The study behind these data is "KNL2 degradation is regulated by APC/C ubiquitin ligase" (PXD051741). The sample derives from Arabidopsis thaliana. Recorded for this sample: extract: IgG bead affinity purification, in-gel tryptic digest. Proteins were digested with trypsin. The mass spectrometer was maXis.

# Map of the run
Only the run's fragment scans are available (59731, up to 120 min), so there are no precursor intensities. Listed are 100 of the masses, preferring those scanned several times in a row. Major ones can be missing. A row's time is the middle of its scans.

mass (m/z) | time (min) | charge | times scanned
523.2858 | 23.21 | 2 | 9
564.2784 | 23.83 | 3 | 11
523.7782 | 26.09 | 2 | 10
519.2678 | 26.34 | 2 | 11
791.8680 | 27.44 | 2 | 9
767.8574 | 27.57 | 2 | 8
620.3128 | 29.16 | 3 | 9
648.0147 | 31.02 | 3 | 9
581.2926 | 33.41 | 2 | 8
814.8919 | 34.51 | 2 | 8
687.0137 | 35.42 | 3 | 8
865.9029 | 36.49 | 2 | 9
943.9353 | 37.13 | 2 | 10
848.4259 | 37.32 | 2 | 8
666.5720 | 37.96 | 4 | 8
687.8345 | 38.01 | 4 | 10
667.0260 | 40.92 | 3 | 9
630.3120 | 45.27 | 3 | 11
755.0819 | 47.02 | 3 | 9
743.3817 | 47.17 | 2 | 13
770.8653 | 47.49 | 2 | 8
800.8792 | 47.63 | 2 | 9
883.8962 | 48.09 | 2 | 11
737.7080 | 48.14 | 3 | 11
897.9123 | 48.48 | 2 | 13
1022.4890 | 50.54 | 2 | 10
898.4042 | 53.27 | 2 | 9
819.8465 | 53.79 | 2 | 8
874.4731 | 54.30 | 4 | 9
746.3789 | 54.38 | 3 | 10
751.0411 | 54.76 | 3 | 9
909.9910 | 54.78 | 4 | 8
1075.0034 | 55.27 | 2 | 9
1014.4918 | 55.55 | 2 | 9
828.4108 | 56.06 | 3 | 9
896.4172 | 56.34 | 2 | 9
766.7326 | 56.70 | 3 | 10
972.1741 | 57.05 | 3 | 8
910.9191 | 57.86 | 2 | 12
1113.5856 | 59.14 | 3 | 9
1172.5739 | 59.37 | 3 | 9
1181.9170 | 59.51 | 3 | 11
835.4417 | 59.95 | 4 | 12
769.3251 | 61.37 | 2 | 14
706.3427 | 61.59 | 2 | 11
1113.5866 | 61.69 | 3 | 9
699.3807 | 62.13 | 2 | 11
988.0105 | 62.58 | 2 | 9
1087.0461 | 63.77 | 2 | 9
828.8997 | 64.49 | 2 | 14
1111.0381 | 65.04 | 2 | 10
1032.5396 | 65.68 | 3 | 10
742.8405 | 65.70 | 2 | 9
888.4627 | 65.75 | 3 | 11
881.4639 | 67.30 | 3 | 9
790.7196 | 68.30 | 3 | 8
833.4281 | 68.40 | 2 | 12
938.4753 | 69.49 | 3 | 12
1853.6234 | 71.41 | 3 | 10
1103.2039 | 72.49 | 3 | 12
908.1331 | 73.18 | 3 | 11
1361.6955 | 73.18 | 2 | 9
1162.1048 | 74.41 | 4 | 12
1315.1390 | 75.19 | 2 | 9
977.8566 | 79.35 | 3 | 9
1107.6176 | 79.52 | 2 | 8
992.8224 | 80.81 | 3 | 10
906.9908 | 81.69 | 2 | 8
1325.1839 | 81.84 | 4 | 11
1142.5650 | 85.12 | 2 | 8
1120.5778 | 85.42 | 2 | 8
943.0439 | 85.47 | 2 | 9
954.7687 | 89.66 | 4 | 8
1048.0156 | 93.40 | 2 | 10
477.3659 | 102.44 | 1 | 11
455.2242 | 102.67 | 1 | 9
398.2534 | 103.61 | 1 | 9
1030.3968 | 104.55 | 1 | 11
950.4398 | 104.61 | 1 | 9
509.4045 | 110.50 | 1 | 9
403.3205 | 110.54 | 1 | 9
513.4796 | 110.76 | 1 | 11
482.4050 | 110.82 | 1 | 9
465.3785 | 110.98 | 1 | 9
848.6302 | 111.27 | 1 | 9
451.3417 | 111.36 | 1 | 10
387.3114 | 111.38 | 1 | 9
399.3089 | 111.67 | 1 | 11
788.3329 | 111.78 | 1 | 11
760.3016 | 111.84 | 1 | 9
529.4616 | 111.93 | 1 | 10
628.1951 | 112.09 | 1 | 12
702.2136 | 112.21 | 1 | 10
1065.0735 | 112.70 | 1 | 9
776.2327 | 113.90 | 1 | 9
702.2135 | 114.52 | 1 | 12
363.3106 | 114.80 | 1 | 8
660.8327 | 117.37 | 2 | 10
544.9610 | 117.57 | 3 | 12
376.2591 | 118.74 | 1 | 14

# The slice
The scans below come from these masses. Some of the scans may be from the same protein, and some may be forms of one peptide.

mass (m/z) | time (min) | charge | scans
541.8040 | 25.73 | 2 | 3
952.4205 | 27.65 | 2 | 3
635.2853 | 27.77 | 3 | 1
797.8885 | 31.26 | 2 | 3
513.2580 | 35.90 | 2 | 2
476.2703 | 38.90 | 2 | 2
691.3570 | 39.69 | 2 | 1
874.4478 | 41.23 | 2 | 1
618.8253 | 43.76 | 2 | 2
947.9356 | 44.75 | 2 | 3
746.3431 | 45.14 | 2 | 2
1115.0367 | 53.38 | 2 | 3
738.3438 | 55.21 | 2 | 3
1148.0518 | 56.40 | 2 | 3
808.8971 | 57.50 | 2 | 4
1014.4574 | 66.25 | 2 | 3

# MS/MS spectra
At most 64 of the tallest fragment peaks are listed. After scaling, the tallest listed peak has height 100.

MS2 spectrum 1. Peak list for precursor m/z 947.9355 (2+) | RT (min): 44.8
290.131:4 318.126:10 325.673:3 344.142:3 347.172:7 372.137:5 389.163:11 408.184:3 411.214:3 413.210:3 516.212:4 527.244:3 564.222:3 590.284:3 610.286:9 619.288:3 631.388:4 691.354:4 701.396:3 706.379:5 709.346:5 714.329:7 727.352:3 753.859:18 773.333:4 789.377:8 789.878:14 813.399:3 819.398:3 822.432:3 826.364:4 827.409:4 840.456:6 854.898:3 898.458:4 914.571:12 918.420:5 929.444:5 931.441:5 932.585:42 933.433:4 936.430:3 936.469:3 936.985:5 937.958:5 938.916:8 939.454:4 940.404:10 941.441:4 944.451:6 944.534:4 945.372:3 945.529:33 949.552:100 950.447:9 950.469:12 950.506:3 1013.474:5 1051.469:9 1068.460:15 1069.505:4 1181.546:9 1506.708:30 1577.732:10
Top hit: WMAPEVIQNSEGYNEK
Estimated confidence: 0.99
Lower-ranked matches: none found
From: non-specific serine/threonine protein kinase (Q9MAI7)
Peaks accounted for:
290.13  a2
318.13  b2
389.16  b3
610.29  y5
714.33  b6
753.86  y13++
789.38  y14++
789.88  y14++ M+1
826.36  y7
827.41  b7
854.90  y15++
938.92  precursor-H2O++
940.40  y8
1068.46  y9
1069.51  b9
1181.55  y10
1506.71  y13
1577.73  y14

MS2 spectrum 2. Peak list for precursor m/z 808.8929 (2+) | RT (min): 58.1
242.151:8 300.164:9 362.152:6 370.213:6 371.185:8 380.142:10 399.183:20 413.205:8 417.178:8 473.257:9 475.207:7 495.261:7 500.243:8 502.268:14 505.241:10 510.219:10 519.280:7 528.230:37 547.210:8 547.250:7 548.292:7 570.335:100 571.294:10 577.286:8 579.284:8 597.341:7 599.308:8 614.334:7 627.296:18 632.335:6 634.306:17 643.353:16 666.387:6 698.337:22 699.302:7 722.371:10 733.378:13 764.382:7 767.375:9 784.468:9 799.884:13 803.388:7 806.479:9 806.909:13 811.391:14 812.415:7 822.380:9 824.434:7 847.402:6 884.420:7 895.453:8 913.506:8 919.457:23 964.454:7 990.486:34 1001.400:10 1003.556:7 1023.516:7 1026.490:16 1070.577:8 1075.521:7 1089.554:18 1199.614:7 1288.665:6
Top hit: (+26.02)-LGDSEVAWVDSEVGK
Estimated confidence: 0.85
Lower-ranked matches: none found
From: Cleavage and polyadenylation specificity factor subunit 2 (CPSF100, Q9LKF9)
Peaks accounted for:
399.18  b4
510.22  b5-H2O
519.28  y5
528.23  b5
599.31  a6
627.30  b6
634.31  y6
698.34  b7
733.38  y7
799.88  precursor-H2O++
884.42  b8
919.46  y8
990.49  y9
1089.55  y10

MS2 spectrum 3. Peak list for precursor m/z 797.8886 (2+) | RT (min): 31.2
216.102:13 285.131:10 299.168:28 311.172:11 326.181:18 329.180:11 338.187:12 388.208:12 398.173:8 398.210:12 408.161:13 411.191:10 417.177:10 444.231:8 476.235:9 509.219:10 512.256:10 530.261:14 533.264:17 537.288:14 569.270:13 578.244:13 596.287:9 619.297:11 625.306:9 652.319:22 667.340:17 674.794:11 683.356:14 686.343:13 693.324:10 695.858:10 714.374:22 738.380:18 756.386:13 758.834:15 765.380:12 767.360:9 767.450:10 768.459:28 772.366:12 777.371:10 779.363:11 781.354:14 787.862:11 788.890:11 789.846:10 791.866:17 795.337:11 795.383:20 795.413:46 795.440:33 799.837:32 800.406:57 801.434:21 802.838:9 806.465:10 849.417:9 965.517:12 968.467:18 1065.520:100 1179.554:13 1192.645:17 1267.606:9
Top hit: ISQSNPTEAVETYR
Estimated confidence: 0.99
Lower-ranked matches: none found
From: Protein NPG1 (NPG1, Q8GZN1)
Peaks accounted for:
311.17  b3-H2O
329.18  b3
338.19  y2
398.21  b4-H2O
512.26  b5-H2O
530.26  b5
533.26  y9++
667.34  y5
738.38  y6
788.89  precursor-H2O++
849.42  y7-H2O
968.47  y8
1065.52  y9
1179.55  y10

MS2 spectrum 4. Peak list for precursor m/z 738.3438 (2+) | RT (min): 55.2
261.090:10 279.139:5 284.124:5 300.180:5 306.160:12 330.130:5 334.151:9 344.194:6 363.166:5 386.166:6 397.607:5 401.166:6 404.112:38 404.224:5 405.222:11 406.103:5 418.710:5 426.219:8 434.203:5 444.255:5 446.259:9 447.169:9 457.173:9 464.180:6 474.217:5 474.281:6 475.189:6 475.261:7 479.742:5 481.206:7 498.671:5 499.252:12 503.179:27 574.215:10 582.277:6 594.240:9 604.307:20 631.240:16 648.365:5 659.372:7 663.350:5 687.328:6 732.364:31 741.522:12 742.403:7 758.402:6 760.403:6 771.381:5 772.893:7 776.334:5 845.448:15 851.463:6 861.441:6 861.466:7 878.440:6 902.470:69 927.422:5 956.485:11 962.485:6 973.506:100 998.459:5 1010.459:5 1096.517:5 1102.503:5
Top hit: (+42.01)-MDDVAGLQEAAGTR
Estimated confidence: 0.99
Lower-ranked matches: none found
From: non-specific serine/threonine protein kinase (Q9MAI7)
Peaks accounted for:
261.09  a2
330.13  int. DDV
401.17  int. DDVA
404.11  b3
404.22  y4
475.19  a4
475.26  y5
503.18  b4
574.22  b5
604.31  y6
631.24  b6
732.36  y7
845.45  y8
902.47  y9
956.49  y10-NH3
973.51  y10

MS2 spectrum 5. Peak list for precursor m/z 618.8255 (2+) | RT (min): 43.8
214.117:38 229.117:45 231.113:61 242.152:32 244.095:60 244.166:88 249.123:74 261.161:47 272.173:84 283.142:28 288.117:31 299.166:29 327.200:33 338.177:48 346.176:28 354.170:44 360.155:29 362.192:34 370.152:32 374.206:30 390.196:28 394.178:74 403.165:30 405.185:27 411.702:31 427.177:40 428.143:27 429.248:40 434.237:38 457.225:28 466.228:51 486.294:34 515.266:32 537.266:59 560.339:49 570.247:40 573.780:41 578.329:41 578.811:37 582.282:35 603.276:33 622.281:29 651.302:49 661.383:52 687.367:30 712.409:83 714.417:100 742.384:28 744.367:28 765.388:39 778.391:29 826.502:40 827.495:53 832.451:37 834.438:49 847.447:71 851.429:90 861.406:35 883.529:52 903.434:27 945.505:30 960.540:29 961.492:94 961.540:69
Top hit: EFIDATGGSVLK
Estimated confidence: 0.55
Lower-ranked matches: none found
From: Protein NPG1 (NPG1, Q8GZN1), if the peptide is right
Peaks accounted for:
249.12  a2
390.20  b3
486.29  y5-NH3
560.34  y6
661.38  y7
714.42  y8-H2O
847.45  y9
960.54  y10

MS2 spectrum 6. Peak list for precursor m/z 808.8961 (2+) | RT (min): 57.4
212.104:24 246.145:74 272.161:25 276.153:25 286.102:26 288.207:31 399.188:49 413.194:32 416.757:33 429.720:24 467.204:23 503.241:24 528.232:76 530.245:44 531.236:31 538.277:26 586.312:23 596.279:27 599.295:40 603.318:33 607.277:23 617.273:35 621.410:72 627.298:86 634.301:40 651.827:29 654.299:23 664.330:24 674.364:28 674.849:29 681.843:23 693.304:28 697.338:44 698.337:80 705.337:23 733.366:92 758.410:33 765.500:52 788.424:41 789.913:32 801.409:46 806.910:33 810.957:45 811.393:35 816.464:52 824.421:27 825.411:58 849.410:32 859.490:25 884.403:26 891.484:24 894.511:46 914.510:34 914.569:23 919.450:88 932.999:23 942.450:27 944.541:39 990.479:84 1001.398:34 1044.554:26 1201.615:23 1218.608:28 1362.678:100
Top hit: (+26.02)-LGDSEVAWVDSEVGK
Estimated confidence: 0.35
Lower-ranked matches: none found
From: Cleavage and polyadenylation specificity factor subunit 2 (CPSF100, Q9LKF9), if the peptide is right
Peaks accounted for:
399.19  b4
528.23  b5
617.27  y6-NH3
627.30  b6
634.30  y6
698.34  b7
733.37  y7
884.40  b8
919.45  y8
990.48  y9
1218.61  y11

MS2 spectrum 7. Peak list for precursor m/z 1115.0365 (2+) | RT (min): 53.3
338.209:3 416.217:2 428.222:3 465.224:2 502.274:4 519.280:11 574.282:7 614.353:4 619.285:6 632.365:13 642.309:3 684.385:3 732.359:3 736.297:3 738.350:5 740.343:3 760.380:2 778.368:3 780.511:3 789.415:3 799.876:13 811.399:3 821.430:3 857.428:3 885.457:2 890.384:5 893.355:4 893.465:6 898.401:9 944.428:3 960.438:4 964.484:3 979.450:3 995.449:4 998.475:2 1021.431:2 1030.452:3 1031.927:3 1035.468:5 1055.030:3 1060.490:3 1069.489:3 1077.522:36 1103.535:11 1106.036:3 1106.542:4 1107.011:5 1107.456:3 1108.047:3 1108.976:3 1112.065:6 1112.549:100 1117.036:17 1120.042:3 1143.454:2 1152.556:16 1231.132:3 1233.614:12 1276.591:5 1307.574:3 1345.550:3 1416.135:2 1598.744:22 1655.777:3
Top hit: TSGSQLSSTFGVPEISEGGFNK
Estimated confidence: 0.60
Lower-ranked matches: none found
From: non-specific serine/threonine protein kinase (Q9MAI7), if the peptide is right
Peaks accounted for:
416.22  int. SQLS
574.28  b6
732.36  y14-H2O++
738.35  y7
979.45  b10-NH3
1035.47  b11-H2O
1060.49  y10-NH3
1077.52  y10
1106.04  precursor-H2O++
1106.54  precursor-NH3++
1152.56  b12
1233.61  y12
1655.78  y16

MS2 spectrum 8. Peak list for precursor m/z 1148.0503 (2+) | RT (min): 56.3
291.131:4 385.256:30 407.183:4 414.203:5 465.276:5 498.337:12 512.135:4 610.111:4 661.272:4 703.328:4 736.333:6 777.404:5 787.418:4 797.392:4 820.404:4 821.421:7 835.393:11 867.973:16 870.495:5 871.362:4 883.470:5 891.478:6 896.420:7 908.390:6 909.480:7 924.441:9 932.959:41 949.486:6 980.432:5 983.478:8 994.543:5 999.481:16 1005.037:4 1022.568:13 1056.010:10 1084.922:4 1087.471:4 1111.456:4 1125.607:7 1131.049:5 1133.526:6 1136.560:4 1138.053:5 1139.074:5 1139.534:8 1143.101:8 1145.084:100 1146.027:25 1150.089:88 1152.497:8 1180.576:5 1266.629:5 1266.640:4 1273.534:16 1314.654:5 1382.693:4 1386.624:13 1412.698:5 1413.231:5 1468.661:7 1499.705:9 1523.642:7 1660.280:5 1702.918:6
Top hit: GGASGPQQILIEGPLC(+57.02)EDYYK
Estimated confidence: 0.90
Lower-ranked matches: none found
From: Cleavage and polyadenylation specificity factor subunit 2 (CPSF100, Q9LKF9)
Peaks accounted for:
891.48  b10-H2O
909.48  b10
983.48  y16++
1022.57  b11
1087.47  y8
1139.53  precursor-NH3++
1273.53  y10
1386.62  y11
1499.71  y12

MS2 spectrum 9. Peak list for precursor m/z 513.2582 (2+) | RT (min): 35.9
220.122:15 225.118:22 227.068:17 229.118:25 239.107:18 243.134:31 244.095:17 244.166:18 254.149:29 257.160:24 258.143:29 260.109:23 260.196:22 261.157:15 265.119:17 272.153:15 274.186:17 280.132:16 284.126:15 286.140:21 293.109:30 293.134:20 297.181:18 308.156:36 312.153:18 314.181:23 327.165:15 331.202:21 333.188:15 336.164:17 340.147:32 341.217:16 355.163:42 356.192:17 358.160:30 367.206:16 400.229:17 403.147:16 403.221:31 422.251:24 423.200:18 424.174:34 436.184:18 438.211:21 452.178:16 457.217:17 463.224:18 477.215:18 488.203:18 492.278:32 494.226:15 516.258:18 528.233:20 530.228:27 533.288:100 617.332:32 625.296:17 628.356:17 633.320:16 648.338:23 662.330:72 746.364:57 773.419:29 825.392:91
Top hit: unknown

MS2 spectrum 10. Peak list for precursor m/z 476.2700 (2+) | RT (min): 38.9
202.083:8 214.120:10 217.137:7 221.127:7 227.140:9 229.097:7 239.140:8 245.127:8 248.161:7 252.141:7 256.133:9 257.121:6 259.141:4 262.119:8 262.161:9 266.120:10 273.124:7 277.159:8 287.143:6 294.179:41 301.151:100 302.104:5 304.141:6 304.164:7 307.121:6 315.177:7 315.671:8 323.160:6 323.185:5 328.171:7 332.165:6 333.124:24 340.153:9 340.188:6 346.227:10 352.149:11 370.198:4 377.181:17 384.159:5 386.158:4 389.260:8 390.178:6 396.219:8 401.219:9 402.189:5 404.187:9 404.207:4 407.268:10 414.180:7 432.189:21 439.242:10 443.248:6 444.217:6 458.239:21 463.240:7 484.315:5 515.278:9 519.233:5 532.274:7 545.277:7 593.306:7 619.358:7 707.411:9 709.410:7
Top hit: LMSNVIFK
Estimated confidence: 0.95
Lower-ranked matches: none found
From: Cleavage and polyadenylation specificity factor subunit 2 (CPSF100, Q9LKF9)
Peaks accounted for:
217.14  a2
277.16  y2-NH3
294.18  y2
332.17  b3
407.27  y3
545.28  b5
707.41  y6

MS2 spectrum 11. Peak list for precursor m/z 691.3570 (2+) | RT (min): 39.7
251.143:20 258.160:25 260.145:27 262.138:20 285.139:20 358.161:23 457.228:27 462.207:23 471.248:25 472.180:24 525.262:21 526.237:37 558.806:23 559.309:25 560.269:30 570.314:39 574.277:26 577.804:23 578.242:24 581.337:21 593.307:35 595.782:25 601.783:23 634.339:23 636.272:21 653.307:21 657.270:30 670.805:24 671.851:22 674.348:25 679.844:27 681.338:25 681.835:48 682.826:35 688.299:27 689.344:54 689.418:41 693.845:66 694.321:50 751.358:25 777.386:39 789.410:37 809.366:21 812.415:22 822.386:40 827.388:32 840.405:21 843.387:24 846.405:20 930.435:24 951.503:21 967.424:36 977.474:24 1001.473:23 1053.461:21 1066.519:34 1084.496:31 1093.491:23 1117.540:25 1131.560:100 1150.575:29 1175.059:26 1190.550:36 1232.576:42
Top hit: HLDNLLLTDDGR
Estimated confidence: 0.90
Lower-ranked matches: none found
From: phosphatidylinositol 3-kinase (AT9943_LOCUS4256, A0A7G2E222)
Peaks accounted for:
462.21  b4-H2O
593.31  b5
595.78  b11-NH3++
789.41  y7
1131.56  y10
1150.58  b10
1190.55  b11-NH3

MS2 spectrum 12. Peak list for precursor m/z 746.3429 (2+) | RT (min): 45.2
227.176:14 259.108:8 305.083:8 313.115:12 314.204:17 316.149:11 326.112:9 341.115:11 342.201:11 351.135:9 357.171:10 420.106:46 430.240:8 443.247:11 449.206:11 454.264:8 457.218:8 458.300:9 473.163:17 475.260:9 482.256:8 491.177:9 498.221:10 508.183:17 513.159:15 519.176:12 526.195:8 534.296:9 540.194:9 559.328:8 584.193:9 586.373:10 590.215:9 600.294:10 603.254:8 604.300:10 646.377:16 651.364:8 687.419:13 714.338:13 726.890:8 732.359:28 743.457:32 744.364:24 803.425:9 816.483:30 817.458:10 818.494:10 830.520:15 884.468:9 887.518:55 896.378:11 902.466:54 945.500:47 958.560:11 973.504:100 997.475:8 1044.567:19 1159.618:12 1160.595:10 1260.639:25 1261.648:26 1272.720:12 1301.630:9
Relative to scan 4, the neutral mass is about 16.00 Da heavier. Shared peaks include scan 4's y5, y6, y7, y9 and y10. Moved by the same mass: scan 4's b3 to 420.11, b4 to 519.18, b5 to 590.22.
Top hit: (+42.01)-M(+15.99)DDVAGLQEAAGTR
Estimated confidence: 0.99
Lower-ranked matches: none found
From: non-specific serine/threonine protein kinase (Q9MAI7)
Peaks accounted for:
305.08  b2
420.11  b3
475.26  y5
491.18  a4
519.18  b4
590.22  b5
604.30  y6
714.34  precursor-CH4SO++
732.36  y7
884.47  y9-H2O
902.47  y9
973.50  y10

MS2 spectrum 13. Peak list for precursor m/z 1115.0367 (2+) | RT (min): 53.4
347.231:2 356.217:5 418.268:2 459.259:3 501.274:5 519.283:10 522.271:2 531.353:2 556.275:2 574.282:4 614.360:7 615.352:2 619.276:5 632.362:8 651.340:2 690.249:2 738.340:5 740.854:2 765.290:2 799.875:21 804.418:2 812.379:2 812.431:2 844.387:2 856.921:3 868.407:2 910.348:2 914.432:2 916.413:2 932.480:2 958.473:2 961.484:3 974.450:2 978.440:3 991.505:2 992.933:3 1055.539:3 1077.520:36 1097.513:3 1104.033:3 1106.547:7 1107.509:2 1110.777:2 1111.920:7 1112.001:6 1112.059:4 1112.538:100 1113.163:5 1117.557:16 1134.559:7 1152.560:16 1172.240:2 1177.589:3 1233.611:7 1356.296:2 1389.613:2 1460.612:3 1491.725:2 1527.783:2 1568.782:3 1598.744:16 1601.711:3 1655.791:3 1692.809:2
Top hit: TSGSQLSSTFGVPEISEGGFNK
Estimated confidence: 0.90
Lower-ranked matches: none found
From: non-specific serine/threonine protein kinase (Q9MAI7)
Peaks accounted for:
522.27  y5
556.28  b6-H2O
574.28  b6
738.34  y7
978.44  b10-H2O
1077.52  y10
1134.56  b12-H2O
1152.56  b12
1233.61  y12
1491.73  b15
1655.79  y16

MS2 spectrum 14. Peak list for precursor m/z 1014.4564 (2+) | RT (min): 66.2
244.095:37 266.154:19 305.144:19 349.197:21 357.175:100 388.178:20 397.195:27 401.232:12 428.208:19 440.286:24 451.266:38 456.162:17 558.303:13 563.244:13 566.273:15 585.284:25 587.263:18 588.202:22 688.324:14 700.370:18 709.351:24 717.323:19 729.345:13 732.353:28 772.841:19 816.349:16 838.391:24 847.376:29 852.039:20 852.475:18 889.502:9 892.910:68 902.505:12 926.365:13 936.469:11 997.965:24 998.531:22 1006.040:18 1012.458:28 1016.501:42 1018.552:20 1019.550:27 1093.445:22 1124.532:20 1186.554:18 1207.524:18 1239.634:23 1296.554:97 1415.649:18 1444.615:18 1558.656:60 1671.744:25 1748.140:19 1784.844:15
Top hit: NEILDFDDEVEEEIYR
Estimated confidence: 0.99
Lower-ranked matches: none found
From: Protein ENHANCER OF LHP1 1 (EOL1, F4JF14)
Peaks accounted for:
244.10  b2
357.18  b3
451.27  y3
585.28  b5
709.35  y5
732.35  b6
838.39  y6
847.38  b7
892.91  y14++
1296.55  y10
1558.66  y12
1671.74  y13
1784.84  y14

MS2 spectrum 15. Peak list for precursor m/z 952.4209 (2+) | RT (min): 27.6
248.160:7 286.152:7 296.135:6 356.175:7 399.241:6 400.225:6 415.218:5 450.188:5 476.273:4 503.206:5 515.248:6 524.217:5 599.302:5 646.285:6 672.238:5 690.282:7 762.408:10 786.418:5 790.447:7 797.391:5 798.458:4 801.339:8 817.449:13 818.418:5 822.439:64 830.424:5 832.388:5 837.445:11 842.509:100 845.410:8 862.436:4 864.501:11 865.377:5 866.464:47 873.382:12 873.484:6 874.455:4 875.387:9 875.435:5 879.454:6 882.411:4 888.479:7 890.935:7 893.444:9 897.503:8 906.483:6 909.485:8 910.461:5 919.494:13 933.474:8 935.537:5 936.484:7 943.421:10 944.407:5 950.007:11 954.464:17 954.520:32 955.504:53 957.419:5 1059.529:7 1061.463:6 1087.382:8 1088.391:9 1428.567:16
Top hit: ASHGSDDNSSEPMIIDTK
Estimated confidence: 0.90
Lower-ranked matches: none found
From: Cleavage and polyadenylation specificity factor subunit 2 (CPSF100, Q9LKF9)
Peaks accounted for:
248.16  y2
296.14  b3
476.27  y4
817.45  y7
873.38  y16++
943.42  precursor-H2O++
1087.38  b11
1088.39  b11 M+1
1428.57  b14

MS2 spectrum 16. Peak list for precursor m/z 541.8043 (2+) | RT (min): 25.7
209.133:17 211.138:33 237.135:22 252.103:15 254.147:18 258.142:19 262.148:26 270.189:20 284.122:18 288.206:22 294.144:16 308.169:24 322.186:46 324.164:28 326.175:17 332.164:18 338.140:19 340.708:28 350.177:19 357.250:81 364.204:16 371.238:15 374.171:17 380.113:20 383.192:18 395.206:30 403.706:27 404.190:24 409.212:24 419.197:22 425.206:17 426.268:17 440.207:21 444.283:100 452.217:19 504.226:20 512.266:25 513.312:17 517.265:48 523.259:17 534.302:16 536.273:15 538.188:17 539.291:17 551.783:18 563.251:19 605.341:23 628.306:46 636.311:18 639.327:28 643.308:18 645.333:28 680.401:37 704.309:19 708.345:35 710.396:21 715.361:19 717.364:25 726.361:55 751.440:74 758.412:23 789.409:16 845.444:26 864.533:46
Top hit: SMIAHVSPLK
Estimated confidence: 0.99
Lower-ranked matches: none found
From: Cleavage and polyadenylation specificity factor subunit 2 (CPSF100, Q9LKF9)
Peaks accounted for:
322.19  int. IAH
324.16  int. HVS
332.16  b3
340.71  y6++
357.25  y3
395.21  int. AHVS
426.27  y4-H2O
444.28  y4
639.33  b6
680.40  y6
708.35  b7-H2O
726.36  b7
751.44  y7
864.53  y8

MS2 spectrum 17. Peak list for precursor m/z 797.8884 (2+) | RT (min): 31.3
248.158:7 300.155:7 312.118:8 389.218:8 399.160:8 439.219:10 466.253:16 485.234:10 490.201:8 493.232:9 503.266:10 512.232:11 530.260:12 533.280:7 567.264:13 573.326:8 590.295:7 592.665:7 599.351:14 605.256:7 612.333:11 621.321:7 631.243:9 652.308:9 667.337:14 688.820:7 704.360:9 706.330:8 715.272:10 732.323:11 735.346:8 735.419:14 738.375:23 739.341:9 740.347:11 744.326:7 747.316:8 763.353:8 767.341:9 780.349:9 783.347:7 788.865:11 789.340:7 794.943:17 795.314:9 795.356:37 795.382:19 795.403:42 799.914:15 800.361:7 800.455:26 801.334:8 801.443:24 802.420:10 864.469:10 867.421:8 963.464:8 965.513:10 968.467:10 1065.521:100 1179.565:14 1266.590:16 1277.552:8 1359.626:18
The same precursor as scan 3 and at about the same time. The peaks in common include scan 3's b5, y5, y6, y8, y9 and y10.
Top hit: ISQSNPTEAVETYR
Estimated confidence: 0.99
Lower-ranked matches: none found
From: Protein NPG1 (NPG1, Q8GZN1)
Peaks accounted for:
300.16  int. EAV
493.23  int. VETY
530.26  b5
590.30  y10++
667.34  y5
688.82  y12-H2O++
738.38  y6
867.42  y7
968.47  y8
1065.52  y9
1179.57  y10
1266.59  y11

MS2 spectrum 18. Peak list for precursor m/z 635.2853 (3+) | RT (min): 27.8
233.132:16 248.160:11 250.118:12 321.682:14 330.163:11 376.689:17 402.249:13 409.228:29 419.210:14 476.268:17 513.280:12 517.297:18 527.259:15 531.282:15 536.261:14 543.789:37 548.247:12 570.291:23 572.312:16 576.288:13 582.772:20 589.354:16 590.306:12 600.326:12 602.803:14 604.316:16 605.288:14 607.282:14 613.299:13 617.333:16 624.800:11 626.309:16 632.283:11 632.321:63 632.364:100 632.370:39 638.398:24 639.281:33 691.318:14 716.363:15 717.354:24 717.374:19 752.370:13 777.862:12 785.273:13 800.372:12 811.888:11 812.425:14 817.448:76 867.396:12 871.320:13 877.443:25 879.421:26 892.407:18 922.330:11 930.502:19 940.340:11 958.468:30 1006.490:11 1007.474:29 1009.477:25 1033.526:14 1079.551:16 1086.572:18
The same neutral mass as scan 15, at another charge and at about the same time. The peaks in common include that scan's y2, y4 and y7.
Top hit: ASHGSDDNSSEPMIIDTK
Estimated confidence: 0.90
Lower-ranked matches: none found
From: Cleavage and polyadenylation specificity factor subunit 2 (CPSF100, Q9LKF9)
Peaks accounted for:
248.16  y2
409.23  y7++
476.27  y4
589.35  y5
817.45  y7
871.32  b9
940.34  b10-H2O
1033.53  y9

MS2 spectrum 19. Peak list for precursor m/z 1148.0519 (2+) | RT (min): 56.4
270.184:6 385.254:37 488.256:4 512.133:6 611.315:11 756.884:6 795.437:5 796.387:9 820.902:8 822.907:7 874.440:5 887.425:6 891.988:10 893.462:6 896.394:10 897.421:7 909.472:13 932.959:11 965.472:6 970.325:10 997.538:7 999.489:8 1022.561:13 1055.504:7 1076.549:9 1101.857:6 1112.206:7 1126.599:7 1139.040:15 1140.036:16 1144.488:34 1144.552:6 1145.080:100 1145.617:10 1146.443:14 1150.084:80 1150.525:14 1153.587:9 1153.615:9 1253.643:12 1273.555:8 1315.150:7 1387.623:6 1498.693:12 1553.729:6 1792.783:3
Top hit: GGASGPQQILIEGPLC(+57.02)EDYYK
Estimated confidence: 0.90
Lower-ranked matches: none found
From: Cleavage and polyadenylation specificity factor subunit 2 (CPSF100, Q9LKF9)
Peaks accounted for:
796.39  b9
909.47  b10
1022.56  b11
1055.50  y18++
1139.04  precursor-H2O++
1144.49  y9

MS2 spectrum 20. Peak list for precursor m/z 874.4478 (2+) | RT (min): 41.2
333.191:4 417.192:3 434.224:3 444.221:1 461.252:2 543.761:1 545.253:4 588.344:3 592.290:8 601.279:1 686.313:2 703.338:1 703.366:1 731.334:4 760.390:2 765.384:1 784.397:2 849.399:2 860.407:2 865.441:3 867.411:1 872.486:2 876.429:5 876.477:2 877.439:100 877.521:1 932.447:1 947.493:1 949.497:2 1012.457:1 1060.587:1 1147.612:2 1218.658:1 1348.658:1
Top hit: LDEATASLMLDTRPSK
Estimated confidence: 0.90
Lower-ranked matches: none found
From: Cleavage and polyadenylation specificity factor subunit 2 (CPSF100, Q9LKF9)
Peaks accounted for:
588.34  y5
601.28  b6
703.37  y6
760.39  y14++
865.44  precursor-H2O++
932.45  b9
947.49  y8
1060.59  y9
1147.61  y10
1218.66  y11

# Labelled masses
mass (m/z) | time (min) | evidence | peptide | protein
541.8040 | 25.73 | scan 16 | SMIAHVSPLK | CPSF100
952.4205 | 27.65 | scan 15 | ASHGSDDNSSEPMIIDTK | CPSF100
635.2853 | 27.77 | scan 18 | ASHGSDDNSSEPMIIDTK | CPSF100
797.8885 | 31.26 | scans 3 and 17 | ISQSNPTEAVETYR | NPG1
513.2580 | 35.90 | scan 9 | no label | -
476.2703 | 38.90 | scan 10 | LMSNVIFK | CPSF100
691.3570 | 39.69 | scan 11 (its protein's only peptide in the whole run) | HLDNLLLTDDGR | phosphatidylinositol 3-kinase (A0A7G2E222) (rests on one peptide)
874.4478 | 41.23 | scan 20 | LDEATASLMLDTRPSK | CPSF100
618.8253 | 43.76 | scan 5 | EFIDATGGSVLK (uncertain) | NPG1, if the peptide is right
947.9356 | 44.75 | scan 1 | WMAPEVIQNSEGYNEK | non-specific serine/threonine protein kinase (Q9MAI7)
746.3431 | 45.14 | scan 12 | (+42.01)-M(+15.99)DDVAGLQEAAGTR | non-specific serine/threonine protein kinase (Q9MAI7)
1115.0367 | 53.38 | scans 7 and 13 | TSGSQLSSTFGVPEISEGGFNK | non-specific serine/threonine protein kinase (Q9MAI7)
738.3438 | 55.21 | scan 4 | (+42.01)-MDDVAGLQEAAGTR | non-specific serine/threonine protein kinase (Q9MAI7)
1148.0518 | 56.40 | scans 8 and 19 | GGASGPQQILIEGPLC(+57.02)EDYYK | CPSF100
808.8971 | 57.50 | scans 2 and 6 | (+26.02)-LGDSEVAWVDSEVGK | CPSF100
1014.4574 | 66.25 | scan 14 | NEILDFDDEVEEEIYR | EOL1

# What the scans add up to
- Scans 1, 4, 12 and 13: 3 peptides of non-specific serine/threonine protein kinase (Q9MAI7). These scans cover residues 1-14, 187-202 and 385-406 of its 690 residues. Scan 7 may belong here too.
- Scans 2, 8, 10, 15, 16, 18, 19 and 20: 6 peptides of Cleavage and polyadenylation specificity factor subunit 2 (CPSF100, Q9LKF9). These scans cover residues 418-435, 510-525, 555-564, 616-623, 625-639 and 707-727 of its 739 residues. Scan 6 may belong here too.